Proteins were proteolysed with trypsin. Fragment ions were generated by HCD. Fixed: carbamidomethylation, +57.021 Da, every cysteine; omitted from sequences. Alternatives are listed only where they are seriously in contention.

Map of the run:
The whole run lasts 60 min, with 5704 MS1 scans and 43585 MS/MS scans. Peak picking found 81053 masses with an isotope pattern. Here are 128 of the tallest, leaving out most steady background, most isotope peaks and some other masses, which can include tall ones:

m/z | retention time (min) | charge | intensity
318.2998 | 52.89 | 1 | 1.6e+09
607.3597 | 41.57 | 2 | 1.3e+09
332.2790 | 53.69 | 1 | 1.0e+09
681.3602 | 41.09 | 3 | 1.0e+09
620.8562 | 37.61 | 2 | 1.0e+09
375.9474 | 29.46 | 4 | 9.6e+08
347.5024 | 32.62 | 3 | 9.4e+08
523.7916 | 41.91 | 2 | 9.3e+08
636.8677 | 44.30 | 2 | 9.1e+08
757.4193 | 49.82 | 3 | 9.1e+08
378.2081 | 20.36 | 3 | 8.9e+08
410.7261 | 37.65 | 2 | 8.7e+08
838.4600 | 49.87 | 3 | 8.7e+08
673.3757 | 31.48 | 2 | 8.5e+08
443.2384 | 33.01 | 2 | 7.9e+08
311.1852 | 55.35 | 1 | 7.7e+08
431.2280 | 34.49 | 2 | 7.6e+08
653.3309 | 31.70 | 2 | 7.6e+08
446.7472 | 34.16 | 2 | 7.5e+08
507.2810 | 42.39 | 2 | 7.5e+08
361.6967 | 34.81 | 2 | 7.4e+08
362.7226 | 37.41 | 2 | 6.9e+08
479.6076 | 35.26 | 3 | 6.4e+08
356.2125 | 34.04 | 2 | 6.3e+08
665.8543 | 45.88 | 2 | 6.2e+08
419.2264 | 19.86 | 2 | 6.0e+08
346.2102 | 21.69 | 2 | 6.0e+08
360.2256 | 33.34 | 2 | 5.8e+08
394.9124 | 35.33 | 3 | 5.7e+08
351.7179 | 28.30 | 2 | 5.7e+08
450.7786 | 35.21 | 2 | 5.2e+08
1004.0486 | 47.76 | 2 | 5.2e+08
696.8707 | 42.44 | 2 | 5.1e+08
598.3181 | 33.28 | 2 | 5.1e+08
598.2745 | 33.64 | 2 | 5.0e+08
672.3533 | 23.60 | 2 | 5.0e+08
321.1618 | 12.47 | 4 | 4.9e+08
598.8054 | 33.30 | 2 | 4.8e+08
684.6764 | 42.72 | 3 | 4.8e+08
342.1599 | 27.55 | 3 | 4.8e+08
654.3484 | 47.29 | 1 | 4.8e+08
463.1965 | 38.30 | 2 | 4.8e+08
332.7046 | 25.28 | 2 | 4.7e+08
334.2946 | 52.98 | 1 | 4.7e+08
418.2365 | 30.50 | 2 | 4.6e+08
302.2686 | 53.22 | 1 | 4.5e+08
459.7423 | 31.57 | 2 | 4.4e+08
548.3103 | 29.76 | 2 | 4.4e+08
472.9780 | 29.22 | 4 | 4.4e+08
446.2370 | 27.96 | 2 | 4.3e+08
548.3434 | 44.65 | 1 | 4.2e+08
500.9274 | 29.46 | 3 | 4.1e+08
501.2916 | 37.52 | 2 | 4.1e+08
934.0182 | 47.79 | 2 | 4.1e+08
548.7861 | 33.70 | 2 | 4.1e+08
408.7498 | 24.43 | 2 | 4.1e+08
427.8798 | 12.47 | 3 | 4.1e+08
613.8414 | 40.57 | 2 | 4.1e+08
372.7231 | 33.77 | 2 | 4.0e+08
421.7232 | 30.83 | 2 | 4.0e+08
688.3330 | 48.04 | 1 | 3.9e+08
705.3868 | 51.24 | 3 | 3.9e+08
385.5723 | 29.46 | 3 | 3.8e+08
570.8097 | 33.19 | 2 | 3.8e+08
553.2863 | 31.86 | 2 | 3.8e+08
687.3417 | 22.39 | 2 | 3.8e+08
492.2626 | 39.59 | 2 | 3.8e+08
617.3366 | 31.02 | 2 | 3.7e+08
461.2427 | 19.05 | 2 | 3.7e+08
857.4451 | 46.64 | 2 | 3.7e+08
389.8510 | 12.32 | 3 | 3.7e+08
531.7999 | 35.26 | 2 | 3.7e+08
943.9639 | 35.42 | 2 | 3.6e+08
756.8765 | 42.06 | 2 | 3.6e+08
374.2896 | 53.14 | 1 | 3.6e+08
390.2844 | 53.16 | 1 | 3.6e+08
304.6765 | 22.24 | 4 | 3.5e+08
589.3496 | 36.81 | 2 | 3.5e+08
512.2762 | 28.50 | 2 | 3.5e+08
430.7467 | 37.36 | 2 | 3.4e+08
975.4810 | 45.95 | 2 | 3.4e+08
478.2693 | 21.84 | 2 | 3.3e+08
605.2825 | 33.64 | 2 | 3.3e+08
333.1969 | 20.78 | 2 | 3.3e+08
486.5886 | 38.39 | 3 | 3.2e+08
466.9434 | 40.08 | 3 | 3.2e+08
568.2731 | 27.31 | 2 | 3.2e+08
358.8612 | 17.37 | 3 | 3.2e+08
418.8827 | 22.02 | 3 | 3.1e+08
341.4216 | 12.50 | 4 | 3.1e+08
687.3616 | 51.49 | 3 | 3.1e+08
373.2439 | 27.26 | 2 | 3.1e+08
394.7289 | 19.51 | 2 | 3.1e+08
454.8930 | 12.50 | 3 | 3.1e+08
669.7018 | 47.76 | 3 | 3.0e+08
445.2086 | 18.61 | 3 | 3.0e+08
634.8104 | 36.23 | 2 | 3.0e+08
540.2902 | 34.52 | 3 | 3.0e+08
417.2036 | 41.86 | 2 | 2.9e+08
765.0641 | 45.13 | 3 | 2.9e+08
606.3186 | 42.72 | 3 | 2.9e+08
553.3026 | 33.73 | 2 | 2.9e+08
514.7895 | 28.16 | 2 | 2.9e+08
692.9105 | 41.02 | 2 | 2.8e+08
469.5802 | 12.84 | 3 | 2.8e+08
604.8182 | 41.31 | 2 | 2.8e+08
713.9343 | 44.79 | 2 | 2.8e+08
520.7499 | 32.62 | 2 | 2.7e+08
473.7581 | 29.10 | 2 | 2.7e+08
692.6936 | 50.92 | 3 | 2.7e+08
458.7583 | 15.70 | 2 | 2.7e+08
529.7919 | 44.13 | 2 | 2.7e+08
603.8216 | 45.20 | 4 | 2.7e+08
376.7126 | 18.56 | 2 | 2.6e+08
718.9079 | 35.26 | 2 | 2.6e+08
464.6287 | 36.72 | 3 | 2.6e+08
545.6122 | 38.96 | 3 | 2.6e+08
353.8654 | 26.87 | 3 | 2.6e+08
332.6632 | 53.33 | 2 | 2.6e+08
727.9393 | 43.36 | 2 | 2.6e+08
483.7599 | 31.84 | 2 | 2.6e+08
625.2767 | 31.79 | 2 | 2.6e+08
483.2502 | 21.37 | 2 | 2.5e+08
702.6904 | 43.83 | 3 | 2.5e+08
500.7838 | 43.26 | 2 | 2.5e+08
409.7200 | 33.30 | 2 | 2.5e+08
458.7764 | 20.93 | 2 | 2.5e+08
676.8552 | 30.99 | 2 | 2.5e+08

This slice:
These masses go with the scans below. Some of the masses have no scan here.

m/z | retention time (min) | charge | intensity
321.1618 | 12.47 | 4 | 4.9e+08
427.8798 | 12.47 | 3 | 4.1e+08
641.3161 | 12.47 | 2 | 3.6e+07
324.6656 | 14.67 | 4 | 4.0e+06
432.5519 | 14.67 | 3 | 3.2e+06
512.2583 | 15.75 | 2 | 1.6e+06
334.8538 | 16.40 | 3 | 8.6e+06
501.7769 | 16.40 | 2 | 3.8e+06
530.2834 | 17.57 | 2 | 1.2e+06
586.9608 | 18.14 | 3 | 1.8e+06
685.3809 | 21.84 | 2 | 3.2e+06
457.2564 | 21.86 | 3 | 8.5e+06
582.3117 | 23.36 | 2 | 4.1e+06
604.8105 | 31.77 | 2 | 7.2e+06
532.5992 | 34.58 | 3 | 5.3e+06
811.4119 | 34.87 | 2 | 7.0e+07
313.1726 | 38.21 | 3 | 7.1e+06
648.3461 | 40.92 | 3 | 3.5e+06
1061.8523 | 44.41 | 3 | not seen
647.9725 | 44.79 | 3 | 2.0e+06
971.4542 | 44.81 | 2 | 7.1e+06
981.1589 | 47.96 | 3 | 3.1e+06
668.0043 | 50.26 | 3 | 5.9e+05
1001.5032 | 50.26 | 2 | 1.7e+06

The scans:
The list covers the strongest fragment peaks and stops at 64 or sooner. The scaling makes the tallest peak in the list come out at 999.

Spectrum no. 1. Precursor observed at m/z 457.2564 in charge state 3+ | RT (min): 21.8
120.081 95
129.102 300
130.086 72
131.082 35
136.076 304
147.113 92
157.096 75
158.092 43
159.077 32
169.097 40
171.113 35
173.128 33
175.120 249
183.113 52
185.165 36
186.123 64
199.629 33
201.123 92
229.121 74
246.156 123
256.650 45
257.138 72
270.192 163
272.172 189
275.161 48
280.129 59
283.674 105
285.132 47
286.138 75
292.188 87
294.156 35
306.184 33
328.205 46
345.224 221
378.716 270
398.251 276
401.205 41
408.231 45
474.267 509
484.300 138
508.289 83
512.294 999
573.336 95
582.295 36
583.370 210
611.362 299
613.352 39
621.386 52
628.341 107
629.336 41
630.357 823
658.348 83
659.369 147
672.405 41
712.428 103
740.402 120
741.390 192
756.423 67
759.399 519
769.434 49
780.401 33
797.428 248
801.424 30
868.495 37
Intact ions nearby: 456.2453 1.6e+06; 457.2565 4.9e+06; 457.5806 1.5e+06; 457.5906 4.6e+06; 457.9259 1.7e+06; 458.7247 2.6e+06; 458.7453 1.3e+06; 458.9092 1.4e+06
Leading candidate: RIQNVEGVEVAR
Conf.: 99%
Peak annotations:
m/z 129.102: internal-GV-CO
m/z 157.096: internal-GV
m/z 158.092: y1-NH3
m/z 171.113: internal-VA
m/z 175.120: y1
m/z 199.629: b3++
m/z 229.121: y4-NH3++
m/z 246.156: y2
m/z 256.650: b4++
m/z 270.192: b2
m/z 286.138: internal-VEG
m/z 306.184: b5++
m/z 345.224: y3
m/z 398.251: b3
m/z 474.267: y4
m/z 484.300: a4
m/z 512.294: b4
m/z 573.336: y5
m/z 583.370: a5
m/z 611.362: b5
m/z 630.357: y6
m/z 740.402: b6
m/z 741.390: y7-H2O
m/z 759.399: y7
m/z 769.434: a7
m/z 780.401: b7-NH3
m/z 797.428: b7

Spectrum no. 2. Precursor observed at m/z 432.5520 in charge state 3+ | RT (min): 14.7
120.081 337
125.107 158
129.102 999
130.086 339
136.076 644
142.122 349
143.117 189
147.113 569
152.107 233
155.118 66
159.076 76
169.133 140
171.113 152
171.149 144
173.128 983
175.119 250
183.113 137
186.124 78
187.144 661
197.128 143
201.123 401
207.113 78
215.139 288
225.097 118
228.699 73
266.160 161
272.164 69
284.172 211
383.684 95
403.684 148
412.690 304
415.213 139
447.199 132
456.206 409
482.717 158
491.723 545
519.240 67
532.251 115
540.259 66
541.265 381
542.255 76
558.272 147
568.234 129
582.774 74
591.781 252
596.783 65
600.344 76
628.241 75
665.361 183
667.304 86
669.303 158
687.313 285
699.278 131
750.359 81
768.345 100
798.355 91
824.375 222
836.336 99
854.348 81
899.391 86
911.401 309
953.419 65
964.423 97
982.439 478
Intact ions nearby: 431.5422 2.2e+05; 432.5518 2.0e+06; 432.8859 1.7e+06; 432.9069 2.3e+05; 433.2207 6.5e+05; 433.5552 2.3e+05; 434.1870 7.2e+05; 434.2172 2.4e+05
Leading candidate: LTVASHEE[+14.0157]MHK
Conf.: 90%
Peak annotations:
m/z 129.102: y1-H2O
m/z 130.086: y1-NH3
m/z 143.117: internal-VA-CO
m/z 147.113: y1
m/z 159.076: internal-AS
m/z 171.113: internal-VA
m/z 173.128: internal-TV-CO
m/z 183.113: internal-TV-H2O
m/z 187.144: a2
m/z 197.128: b2-H2O
m/z 201.123: internal-TV
m/z 215.139: b2
m/z 225.097: internal-SH
m/z 266.160: y2-H2O
m/z 284.172: y2
m/z 403.684: y6-H2O++
m/z 412.690: y6++
m/z 415.213: y3
m/z 447.199: y7-H2O++
m/z 456.206: y7++
m/z 482.717: y8-H2O++
m/z 491.723: y8++
m/z 532.251: y9-H2O++
m/z 540.259: y4-H2O
m/z 541.265: y9++
m/z 558.272: y4
m/z 582.774: y10-H2O++
m/z 591.781: y10++
m/z 669.303: y5-H2O
m/z 687.313: y5
m/z 824.375: y6
m/z 911.401: y7
m/z 964.423: y8-H2O
m/z 982.439: y8

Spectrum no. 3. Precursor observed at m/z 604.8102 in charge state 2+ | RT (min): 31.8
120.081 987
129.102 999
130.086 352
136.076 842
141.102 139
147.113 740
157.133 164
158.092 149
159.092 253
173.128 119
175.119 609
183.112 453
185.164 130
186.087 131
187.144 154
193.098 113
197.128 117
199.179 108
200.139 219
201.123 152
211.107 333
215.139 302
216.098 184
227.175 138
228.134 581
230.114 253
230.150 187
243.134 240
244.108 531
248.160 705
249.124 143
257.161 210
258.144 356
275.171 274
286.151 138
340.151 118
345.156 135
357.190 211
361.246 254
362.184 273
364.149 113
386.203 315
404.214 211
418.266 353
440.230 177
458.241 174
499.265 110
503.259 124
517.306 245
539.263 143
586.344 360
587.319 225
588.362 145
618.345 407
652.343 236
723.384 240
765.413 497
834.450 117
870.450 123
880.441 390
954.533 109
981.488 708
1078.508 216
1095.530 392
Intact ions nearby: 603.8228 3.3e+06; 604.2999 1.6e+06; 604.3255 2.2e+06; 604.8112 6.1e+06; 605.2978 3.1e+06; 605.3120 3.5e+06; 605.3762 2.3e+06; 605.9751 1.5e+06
Leading candidate: INTDFTLEQK
Conf.: 99%
Peak annotations:
m/z 120.081: imm F
m/z 129.102: y1-H2O
m/z 130.086: y1-NH3
m/z 147.113: y1
m/z 200.139: a2
m/z 211.107: b2-NH3
m/z 228.134: b2
m/z 257.161: y2-H2O
m/z 258.144: y2-NH3
m/z 275.171: y2
m/z 364.149: internal-TDF
m/z 386.203: y3-H2O
m/z 404.214: y3
m/z 539.263: y9-H2O++
m/z 618.345: y5
m/z 765.413: y6
m/z 880.441: y7
m/z 981.488: y8
m/z 1078.508: y9-NH3
m/z 1095.530: y9

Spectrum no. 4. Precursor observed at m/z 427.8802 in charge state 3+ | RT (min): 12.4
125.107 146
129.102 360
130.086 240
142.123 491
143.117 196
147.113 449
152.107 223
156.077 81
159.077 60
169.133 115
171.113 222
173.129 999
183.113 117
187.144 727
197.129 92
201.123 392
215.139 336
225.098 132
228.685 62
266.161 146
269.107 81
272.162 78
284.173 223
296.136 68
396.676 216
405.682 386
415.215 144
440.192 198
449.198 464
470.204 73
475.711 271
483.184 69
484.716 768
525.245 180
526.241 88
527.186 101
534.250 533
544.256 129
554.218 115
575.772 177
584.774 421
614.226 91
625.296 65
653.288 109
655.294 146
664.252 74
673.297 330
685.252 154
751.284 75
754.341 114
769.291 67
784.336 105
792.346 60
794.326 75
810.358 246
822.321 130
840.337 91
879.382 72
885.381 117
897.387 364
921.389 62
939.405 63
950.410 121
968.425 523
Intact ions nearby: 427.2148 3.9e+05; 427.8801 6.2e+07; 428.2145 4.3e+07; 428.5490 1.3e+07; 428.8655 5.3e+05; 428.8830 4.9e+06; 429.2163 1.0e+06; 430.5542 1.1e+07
Relative to scan 2, the neutral mass is about 14.02 Da lighter. The peaks in common include that scan's b2, y1, y2 and y3. Shifted by that mass, divided by the ion's charge: scan 2's y4 to 544.256, y5 to 673.297, y6 to 810.358, y6++ to 405.682, y7 to 897.387.
Leading candidate: LTVASHEEMHK
Conf.: 99%
Peak annotations:
m/z 129.102: y1-H2O
m/z 130.086: y1-NH3
m/z 143.117: internal-VA-CO
m/z 147.113: y1
m/z 159.077: internal-AS
m/z 171.113: internal-VA
m/z 173.129: internal-TV-CO
m/z 183.113: internal-TV-H2O
m/z 187.144: a2
m/z 197.129: b2-H2O
m/z 201.123: internal-TV
m/z 215.139: b2
m/z 225.098: internal-SH
m/z 266.161: y2-H2O
m/z 269.107: internal-MH
m/z 272.162: internal-TVA
m/z 284.173: y2
m/z 296.136: internal-ASH
m/z 396.676: y6-H2O++
m/z 405.682: y6++
m/z 415.215: y3
m/z 440.192: y7-H2O++
m/z 449.198: y7++
m/z 475.711: y8-H2O++
m/z 483.184: internal-SHEE
m/z 484.716: y8++
m/z 525.245: y9-H2O++
m/z 526.241: y4-H2O
m/z 534.250: y9++
m/z 544.256: y4
m/z 575.772: y10-H2O++
m/z 584.774: y10++
m/z 673.297: y5
m/z 792.346: y6-H2O
m/z 810.358: y6
m/z 879.382: y7-H2O
m/z 897.387: y7
m/z 950.410: y8-H2O
m/z 968.425: y8

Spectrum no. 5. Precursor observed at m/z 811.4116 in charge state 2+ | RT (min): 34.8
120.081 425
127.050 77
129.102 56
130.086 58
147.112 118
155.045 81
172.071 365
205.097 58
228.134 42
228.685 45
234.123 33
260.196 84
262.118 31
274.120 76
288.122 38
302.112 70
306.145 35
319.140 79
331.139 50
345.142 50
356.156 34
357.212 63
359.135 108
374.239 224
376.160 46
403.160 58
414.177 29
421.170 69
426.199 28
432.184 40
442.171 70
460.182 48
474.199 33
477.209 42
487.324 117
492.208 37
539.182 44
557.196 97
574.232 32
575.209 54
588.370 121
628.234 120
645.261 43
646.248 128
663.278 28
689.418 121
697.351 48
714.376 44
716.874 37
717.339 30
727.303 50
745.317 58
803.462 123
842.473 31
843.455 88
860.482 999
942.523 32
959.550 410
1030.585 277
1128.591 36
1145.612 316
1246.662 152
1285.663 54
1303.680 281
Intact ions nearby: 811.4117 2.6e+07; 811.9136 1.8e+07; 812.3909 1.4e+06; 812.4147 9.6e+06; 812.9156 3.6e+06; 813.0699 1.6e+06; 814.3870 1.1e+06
Leading candidate: unidentified

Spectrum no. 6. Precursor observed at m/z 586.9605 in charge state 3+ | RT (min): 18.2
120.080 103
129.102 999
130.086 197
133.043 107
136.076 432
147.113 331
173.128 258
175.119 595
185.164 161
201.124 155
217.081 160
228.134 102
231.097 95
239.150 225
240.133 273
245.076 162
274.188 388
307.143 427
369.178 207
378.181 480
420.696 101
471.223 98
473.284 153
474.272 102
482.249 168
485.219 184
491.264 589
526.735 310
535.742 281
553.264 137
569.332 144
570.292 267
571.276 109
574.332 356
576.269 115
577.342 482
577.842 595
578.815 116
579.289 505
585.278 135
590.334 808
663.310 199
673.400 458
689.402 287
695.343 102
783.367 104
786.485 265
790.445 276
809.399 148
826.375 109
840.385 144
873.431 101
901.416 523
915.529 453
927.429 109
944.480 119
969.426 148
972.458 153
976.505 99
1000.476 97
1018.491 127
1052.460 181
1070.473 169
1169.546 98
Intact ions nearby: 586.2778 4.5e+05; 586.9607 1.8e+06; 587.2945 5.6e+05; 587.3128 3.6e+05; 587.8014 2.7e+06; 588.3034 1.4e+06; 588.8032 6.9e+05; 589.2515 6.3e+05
Leading candidate: KSEHATEGETVVLACK
Conf.: 99%
Peak annotations:
m/z 129.102: y1-H2O
m/z 130.086: y1-NH3
m/z 133.043: imm C(cam)
m/z 147.113: y1
m/z 307.143: y2
m/z 378.181: y3
m/z 420.696: b8++
m/z 485.219: b9++
m/z 491.264: y4
m/z 526.735: b10-H2O++
m/z 535.742: b10++
m/z 576.269: b11-H2O++
m/z 585.278: b11++
m/z 590.334: y5
m/z 689.402: y6
m/z 783.367: b7
m/z 790.445: y7
m/z 840.385: b8
m/z 969.426: b9
m/z 976.505: y9
m/z 1052.460: b10-H2O
m/z 1070.473: b10
m/z 1169.546: b11

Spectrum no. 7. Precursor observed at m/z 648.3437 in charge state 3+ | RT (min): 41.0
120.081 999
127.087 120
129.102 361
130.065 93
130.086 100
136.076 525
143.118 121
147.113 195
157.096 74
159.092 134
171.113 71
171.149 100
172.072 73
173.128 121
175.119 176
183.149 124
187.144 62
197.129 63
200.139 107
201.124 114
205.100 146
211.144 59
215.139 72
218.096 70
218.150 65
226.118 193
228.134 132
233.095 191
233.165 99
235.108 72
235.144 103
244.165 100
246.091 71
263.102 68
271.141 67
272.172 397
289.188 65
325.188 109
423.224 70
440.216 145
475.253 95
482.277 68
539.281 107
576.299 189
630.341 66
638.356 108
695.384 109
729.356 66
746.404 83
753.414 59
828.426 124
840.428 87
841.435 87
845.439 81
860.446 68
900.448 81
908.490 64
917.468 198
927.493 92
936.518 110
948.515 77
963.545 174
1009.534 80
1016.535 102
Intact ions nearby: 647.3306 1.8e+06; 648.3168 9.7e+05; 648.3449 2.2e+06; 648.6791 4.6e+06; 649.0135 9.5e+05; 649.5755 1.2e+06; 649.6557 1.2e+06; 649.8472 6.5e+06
Leading candidate: AAFPQVDVVVGNVATGEAAK
Conf.: 99%
Peak annotations:
m/z 120.081: imm F
m/z 129.102: y1-H2O
m/z 130.086: y1-NH3
m/z 147.113: y1
m/z 200.139: y2-H2O
m/z 201.124: y2-NH3
m/z 218.150: y2
m/z 271.141: internal-VGN
m/z 289.188: y3
m/z 325.188: internal-PQV
m/z 440.216: internal-PQVD
m/z 475.253: y5
m/z 539.281: internal-PQVDV
m/z 576.299: y6
m/z 729.356: b7
m/z 746.404: y8
m/z 828.426: b8
m/z 860.446: y9
m/z 900.448: y10-NH3
m/z 917.468: y10
m/z 927.493: b9
m/z 1009.534: b10-NH3
m/z 1016.535: y11

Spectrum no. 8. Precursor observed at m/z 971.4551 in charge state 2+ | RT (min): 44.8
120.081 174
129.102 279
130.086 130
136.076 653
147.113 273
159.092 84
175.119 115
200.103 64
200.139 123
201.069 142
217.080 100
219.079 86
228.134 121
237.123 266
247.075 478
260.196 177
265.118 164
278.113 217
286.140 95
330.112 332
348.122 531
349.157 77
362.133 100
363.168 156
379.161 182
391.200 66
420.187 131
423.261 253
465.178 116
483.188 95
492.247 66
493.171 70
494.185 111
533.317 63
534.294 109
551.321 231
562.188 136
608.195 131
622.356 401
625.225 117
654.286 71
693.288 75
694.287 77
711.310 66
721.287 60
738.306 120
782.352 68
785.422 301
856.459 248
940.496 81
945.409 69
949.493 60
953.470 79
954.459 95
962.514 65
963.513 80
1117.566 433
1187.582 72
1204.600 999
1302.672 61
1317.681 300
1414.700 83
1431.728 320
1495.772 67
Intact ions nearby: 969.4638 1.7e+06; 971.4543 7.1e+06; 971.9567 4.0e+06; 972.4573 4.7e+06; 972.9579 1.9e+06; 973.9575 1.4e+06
Leading candidate: MDTYNLSFNAYAQYLK
Conf.: 99%
Peak annotations:
m/z 120.081: imm F
m/z 129.102: y1-H2O
m/z 130.086: y1-NH3
m/z 136.076: imm Y
m/z 147.113: y1
m/z 200.103: internal-AQ
m/z 200.139: internal-NL-CO
m/z 217.080: internal-DT
m/z 219.079: a2
m/z 228.134: internal-NL
m/z 237.123: internal-TY-CO
m/z 247.075: b2
m/z 260.196: y2
m/z 265.118: internal-TY
m/z 278.113: internal-YN
m/z 330.112: b3-H2O
m/z 348.122: b3
m/z 363.168: internal-YAQ
m/z 379.161: internal-TYN
m/z 391.200: internal-YNL
m/z 420.187: internal-SFNA
m/z 423.261: y3
m/z 492.247: internal-TYNL
m/z 493.171: b4-H2O
m/z 494.185: internal-DTYN
m/z 534.294: y4-NH3
m/z 551.321: y4
m/z 622.356: y5
m/z 625.225: b5
m/z 721.287: b6-NH3
m/z 738.306: b6
m/z 785.422: y6
m/z 856.459: y7
m/z 953.470: y8-NH3
m/z 1117.566: y9
m/z 1187.582: y10-NH3
m/z 1204.600: y10
m/z 1317.681: y11
m/z 1414.700: y12-NH3
m/z 1431.728: y12

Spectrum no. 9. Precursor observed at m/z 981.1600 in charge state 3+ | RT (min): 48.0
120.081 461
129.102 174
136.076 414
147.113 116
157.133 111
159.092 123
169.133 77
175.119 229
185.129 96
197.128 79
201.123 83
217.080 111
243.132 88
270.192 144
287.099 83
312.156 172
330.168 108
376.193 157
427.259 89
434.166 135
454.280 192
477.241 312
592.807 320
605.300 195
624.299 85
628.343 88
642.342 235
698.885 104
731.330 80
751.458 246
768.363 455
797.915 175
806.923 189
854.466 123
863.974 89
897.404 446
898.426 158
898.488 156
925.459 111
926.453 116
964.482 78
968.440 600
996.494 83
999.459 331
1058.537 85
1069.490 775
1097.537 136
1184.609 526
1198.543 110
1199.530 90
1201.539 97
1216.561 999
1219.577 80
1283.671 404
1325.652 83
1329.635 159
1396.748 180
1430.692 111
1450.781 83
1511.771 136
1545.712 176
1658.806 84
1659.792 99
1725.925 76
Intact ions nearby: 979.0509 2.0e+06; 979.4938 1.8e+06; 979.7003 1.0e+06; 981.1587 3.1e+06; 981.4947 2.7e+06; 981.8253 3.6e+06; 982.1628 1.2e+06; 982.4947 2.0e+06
Leading candidate: RLPSPSLFGNDVIDTLFTAEYQTSNR
Conf.: 99%
Peak annotations:
m/z 120.081: imm F
m/z 136.076: imm Y
m/z 175.119: y1
m/z 201.123: internal-SL
m/z 217.080: internal-DT
m/z 270.192: b2
m/z 287.099: internal-GND
m/z 312.156: internal-IDT-H2O
m/z 330.168: internal-IDT
m/z 376.193: y3
m/z 434.166: internal-FGND
m/z 454.280: b4
m/z 477.241: y4
m/z 592.807: b11++
m/z 605.300: y5
m/z 642.342: b12++
m/z 698.885: b13++
m/z 768.363: y6
m/z 797.915: b15-H2O++
m/z 806.923: b15++
m/z 854.466: b16-H2O++
m/z 897.404: y7
m/z 968.440: y8
m/z 1069.490: y9
m/z 1184.609: b11
m/z 1198.543: y10-H2O
m/z 1199.530: y10-NH3
m/z 1216.561: y10
m/z 1283.671: b12
m/z 1329.635: y11
m/z 1396.748: b13
m/z 1430.692: y12
m/z 1511.771: b14
m/z 1545.712: y13
m/z 1658.806: y14
m/z 1725.925: b16

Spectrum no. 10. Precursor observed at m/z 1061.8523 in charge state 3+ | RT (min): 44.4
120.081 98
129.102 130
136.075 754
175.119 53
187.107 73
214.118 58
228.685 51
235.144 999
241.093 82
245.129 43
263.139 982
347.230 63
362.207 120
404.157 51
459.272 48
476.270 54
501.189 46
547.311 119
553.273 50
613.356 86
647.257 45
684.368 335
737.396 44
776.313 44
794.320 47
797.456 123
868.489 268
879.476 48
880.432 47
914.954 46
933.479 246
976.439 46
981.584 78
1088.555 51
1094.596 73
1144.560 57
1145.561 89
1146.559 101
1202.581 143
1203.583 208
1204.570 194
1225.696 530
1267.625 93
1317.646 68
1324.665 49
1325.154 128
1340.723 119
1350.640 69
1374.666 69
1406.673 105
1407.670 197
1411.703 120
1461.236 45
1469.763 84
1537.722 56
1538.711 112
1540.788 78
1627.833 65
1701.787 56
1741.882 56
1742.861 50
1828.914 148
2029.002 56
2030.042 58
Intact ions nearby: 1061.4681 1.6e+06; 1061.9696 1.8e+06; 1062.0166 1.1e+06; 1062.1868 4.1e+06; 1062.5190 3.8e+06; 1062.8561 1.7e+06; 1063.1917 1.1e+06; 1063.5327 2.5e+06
Leading candidate: VYVSSDGTAQFSISNSAEDPFIAIHAESKL
Conf.: 99%
Peak annotations:
m/z 120.081: imm F
m/z 136.075: imm Y
m/z 187.107: internal-VS
m/z 235.144: a2
m/z 245.129: b2-H2O
m/z 263.139: b2
m/z 347.230: y3
m/z 362.207: b3
m/z 476.270: y4
m/z 547.311: y5
m/z 613.356: y11++
m/z 684.368: y6
m/z 797.456: y7
m/z 868.489: y8
m/z 914.954: y17++
m/z 981.584: y9
m/z 1088.555: y20++
m/z 1225.696: y11
m/z 1324.665: y25++
m/z 1340.723: y12
m/z 1411.703: y27++
m/z 1461.236: y28++
m/z 1469.763: y13
m/z 1538.711: b15-H2O
m/z 1540.788: y14
m/z 1627.833: y15
m/z 1741.882: y16
m/z 1828.914: y17
m/z 2029.002: y19

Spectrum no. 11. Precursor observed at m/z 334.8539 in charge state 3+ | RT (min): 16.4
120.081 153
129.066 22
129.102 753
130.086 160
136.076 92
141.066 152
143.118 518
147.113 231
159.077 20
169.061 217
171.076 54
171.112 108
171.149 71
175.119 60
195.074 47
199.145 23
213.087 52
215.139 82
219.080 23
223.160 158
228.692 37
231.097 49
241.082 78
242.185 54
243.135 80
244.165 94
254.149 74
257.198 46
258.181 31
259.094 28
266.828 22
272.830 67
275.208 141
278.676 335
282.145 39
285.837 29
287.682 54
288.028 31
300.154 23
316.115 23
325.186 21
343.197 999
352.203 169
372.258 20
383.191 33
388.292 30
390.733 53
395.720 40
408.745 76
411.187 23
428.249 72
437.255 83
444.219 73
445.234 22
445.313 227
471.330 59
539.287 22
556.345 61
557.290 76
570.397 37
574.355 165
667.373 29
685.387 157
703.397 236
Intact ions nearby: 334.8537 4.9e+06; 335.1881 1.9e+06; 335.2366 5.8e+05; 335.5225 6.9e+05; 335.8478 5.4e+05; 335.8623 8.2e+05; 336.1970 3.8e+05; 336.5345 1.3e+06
Leading candidate: EGLEEGLKK
Conf.: 99%
Peak annotations:
m/z 129.102: y1-H2O
m/z 130.086: y1-NH3
m/z 143.118: internal-GL-CO
m/z 147.113: y1
m/z 159.077: a2
m/z 169.061: b2-H2O
m/z 171.112: internal-GL
m/z 215.139: internal-LE-CO
m/z 223.160: y4++
m/z 231.097: internal-EE-CO
m/z 241.082: internal-EE-H2O
m/z 242.185: internal-LK
m/z 243.135: internal-LE
m/z 257.198: y2-H2O
m/z 258.181: y2-NH3
m/z 259.094: internal-EE
m/z 272.830: y7+++
m/z 275.208: y2
m/z 278.676: y5-H2O++
m/z 282.145: b3-H2O
m/z 287.682: y5++
m/z 300.154: b3
m/z 316.115: internal-EEG
m/z 343.197: y6-H2O++
m/z 352.203: y6++
m/z 388.292: y3
m/z 408.745: y7++
m/z 411.187: b4-H2O
m/z 428.249: y8-H2O++
m/z 437.255: y8++
m/z 445.313: y4
m/z 556.345: y5-H2O
m/z 574.355: y5
m/z 685.387: y6-H2O
m/z 703.397: y6

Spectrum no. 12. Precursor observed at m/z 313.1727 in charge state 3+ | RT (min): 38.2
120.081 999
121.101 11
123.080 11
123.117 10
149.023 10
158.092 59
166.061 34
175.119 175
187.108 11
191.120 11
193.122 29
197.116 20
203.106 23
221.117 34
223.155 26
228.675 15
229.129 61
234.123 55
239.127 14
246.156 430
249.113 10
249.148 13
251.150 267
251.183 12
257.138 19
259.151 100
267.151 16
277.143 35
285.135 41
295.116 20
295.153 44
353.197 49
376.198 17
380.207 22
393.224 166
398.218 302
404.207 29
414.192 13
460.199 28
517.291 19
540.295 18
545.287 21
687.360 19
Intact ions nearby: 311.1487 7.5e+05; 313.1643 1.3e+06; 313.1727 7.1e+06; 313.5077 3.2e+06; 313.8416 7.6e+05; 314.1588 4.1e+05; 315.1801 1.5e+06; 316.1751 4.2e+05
Leading candidate: LHFFFAR
Conf.: 98%
Peak annotations:
m/z 120.081: imm F
m/z 158.092: y1-NH3
m/z 175.119: y1
m/z 197.116: y3++
m/z 223.155: a2
m/z 229.129: y2-NH3
m/z 246.156: y2
m/z 251.150: b2
m/z 257.138: internal-HF-CO
m/z 285.135: internal-HF
m/z 376.198: y3-NH3
m/z 380.207: b3-H2O
m/z 393.224: y3
m/z 398.218: b3
m/z 517.291: a4
m/z 540.295: y4
m/z 545.287: b4
m/z 687.360: y5

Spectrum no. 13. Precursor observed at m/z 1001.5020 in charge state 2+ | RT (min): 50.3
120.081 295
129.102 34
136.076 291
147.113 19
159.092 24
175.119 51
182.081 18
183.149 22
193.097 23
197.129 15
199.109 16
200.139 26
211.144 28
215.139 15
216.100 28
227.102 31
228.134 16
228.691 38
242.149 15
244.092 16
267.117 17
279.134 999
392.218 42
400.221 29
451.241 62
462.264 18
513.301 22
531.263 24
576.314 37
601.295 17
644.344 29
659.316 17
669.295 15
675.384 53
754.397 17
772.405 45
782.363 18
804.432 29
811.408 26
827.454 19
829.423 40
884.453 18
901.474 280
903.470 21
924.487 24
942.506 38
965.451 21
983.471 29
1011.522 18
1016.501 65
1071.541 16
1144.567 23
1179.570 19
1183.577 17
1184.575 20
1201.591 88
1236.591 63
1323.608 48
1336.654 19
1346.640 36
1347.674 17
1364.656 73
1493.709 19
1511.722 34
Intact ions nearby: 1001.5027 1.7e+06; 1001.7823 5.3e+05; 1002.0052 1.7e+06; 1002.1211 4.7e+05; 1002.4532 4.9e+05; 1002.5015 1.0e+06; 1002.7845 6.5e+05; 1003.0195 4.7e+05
Leading candidate: LGASALM[+15.9949]QGLADGYFVLPY
Conf.: 95%
Peak annotations:
m/z 120.081: imm F
m/z 136.076: imm Y
m/z 182.081: y1
m/z 183.149: internal-LP-CO
m/z 211.144: internal-LP
m/z 216.100: internal-GAS
m/z 242.149: b3
m/z 244.092: internal-ADG
m/z 279.134: y2
m/z 392.218: y3
m/z 400.221: b5
m/z 513.301: b6
m/z 1011.522: b11-H2O
m/z 1144.567: b12
m/z 1183.577: b13-H2O
m/z 1184.575: b13-H2O iso1
m/z 1201.591: b13
m/z 1336.654: a14
m/z 1346.640: b14-H2O
m/z 1364.656: b14
m/z 1493.709: b15-H2O
m/z 1511.722: b15

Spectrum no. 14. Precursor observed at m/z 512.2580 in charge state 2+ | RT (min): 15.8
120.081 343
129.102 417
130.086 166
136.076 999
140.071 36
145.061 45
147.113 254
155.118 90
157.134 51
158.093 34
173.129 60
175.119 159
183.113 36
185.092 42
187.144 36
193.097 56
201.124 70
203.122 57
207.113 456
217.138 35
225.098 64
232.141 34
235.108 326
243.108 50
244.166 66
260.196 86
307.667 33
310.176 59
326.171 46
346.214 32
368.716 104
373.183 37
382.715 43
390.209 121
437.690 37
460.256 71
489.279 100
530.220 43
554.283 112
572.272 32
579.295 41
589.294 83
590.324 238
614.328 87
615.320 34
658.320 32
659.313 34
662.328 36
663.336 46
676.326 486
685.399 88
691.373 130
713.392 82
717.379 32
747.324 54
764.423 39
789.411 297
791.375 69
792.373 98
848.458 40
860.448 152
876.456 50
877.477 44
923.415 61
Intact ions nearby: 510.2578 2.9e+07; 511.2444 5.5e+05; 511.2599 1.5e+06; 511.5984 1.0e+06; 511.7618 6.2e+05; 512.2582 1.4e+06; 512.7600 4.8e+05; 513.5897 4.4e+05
Leading candidate: YAISENQAK
Conf.: 99%
Peak annotations:
m/z 129.102: y1-H2O
m/z 130.086: y1-NH3
m/z 136.076: imm Y
m/z 147.113: y1
m/z 201.124: y2-NH3
m/z 207.113: a2
m/z 235.108: b2
m/z 243.108: internal-NQ
m/z 460.256: y4
m/z 572.272: y5-NH3
m/z 589.294: y5
m/z 658.320: y6-H2O
m/z 676.326: y6
m/z 789.411: y7
m/z 860.448: y8

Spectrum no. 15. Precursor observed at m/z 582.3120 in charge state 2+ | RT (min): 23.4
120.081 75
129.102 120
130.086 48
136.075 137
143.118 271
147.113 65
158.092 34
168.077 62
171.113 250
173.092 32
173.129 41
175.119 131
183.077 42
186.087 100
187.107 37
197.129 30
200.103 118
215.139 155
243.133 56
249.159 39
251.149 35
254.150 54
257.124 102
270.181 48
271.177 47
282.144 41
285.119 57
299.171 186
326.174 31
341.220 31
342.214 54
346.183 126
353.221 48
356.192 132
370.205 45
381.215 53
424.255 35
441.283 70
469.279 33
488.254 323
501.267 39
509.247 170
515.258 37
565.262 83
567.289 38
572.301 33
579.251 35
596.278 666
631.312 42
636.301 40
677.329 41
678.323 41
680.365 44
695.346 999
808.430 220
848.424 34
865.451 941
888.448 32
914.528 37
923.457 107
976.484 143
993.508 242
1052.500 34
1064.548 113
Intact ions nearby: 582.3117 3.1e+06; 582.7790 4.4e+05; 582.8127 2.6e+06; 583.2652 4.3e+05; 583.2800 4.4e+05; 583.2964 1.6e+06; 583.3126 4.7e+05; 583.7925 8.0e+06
Leading candidate: VAQGIVSYGNR
Conf.: 99%
Peak annotations:
m/z 136.075: imm Y
m/z 143.118: a2
m/z 158.092: y1-NH3
m/z 171.113: b2
m/z 175.119: y1
m/z 186.087: internal-QG
m/z 187.107: internal-VS
m/z 200.103: internal-AQ
m/z 257.124: internal-AQG
m/z 270.181: internal-GIV
m/z 271.177: a3
m/z 282.144: b3-NH3
m/z 299.171: b3
m/z 346.183: y3
m/z 356.192: b4
m/z 370.205: internal-AQGI
m/z 441.283: a5
m/z 469.279: b5
m/z 488.254: y9-H2O++
m/z 509.247: y4
m/z 579.251: y5-NH3
m/z 596.278: y5
m/z 677.329: y6-H2O
m/z 678.323: y6-NH3
m/z 695.346: y6
m/z 808.430: y7
m/z 848.424: y8-NH3
m/z 865.451: y8
m/z 976.484: y9-NH3
m/z 993.508: y9
m/z 1064.548: y10

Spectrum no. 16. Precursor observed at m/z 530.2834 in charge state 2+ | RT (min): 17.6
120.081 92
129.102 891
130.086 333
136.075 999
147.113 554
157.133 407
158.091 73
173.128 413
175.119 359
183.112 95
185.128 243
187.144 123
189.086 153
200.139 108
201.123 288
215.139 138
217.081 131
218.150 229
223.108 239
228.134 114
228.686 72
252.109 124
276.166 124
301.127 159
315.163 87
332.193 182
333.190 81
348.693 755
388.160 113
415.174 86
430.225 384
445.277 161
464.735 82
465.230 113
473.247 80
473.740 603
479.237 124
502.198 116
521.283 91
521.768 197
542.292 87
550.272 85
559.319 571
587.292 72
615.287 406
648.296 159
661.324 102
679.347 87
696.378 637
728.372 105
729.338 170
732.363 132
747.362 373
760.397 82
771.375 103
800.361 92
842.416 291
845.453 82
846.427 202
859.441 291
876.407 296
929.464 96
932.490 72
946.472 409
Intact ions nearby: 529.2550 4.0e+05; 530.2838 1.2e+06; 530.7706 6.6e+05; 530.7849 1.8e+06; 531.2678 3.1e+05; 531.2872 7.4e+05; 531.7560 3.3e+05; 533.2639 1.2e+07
Leading candidate: ISYHNINAK
Conf.: 99%
Peak annotations:
m/z 129.102: y1-H2O
m/z 130.086: y1-NH3
m/z 136.075: imm Y
m/z 147.113: y1
m/z 173.128: a2
m/z 183.112: b2-H2O
m/z 200.139: y2-H2O
m/z 201.123: b2
m/z 218.150: y2
m/z 228.134: internal-NI
m/z 252.109: internal-HN
m/z 301.127: internal-YH
m/z 315.163: y3-NH3
m/z 332.193: y3
m/z 348.693: y6++
m/z 388.160: internal-SYH
m/z 415.174: internal-YHN
m/z 430.225: y7++
m/z 445.277: y4
m/z 464.735: y8-H2O++
m/z 465.230: y8-NH3++
m/z 473.740: y8++
m/z 479.237: internal-HNIN
m/z 521.768: precursor-NH3++
m/z 542.292: y5-NH3
m/z 559.319: y5
m/z 587.292: a5
m/z 615.287: b5
m/z 679.347: y6-NH3
m/z 696.378: y6
m/z 728.372: b6
m/z 842.416: b7
m/z 859.441: y7
m/z 946.472: y8

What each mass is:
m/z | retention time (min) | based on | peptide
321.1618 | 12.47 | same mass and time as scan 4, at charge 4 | LTVASHEEMHK
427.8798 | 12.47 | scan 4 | LTVASHEEMHK
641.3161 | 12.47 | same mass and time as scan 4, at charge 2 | LTVASHEEMHK
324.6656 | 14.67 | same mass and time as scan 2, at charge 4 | LTVASHEE[+14.0157]MHK
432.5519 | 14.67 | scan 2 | LTVASHEE[+14.0157]MHK
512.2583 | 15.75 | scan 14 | YAISENQAK
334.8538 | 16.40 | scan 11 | EGLEEGLKK
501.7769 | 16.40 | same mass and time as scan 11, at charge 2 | EGLEEGLKK
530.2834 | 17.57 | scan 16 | ISYHNINAK
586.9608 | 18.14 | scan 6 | KSEHATEGETVVLACK
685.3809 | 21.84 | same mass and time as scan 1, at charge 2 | RIQNVEGVEVAR
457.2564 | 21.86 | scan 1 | RIQNVEGVEVAR
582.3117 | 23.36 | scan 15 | VAQGIVSYGNR
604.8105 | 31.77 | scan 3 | INTDFTLEQK
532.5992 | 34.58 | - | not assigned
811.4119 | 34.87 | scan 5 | not assigned
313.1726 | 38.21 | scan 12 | LHFFFAR
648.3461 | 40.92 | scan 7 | AAFPQVDVVVGNVATGEAAK
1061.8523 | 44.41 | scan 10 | VYVSSDGTAQFSISNSAEDPFIAIHAESKL
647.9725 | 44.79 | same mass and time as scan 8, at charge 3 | MDTYNLSFNAYAQYLK
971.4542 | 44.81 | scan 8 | MDTYNLSFNAYAQYLK
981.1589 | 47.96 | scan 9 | RLPSPSLFGNDVIDTLFTAEYQTSNR
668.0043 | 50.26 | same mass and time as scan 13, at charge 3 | LGASALM[+15.9949]QGLADGYFVLPY
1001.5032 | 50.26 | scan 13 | LGASALM[+15.9949]QGLADGYFVLPY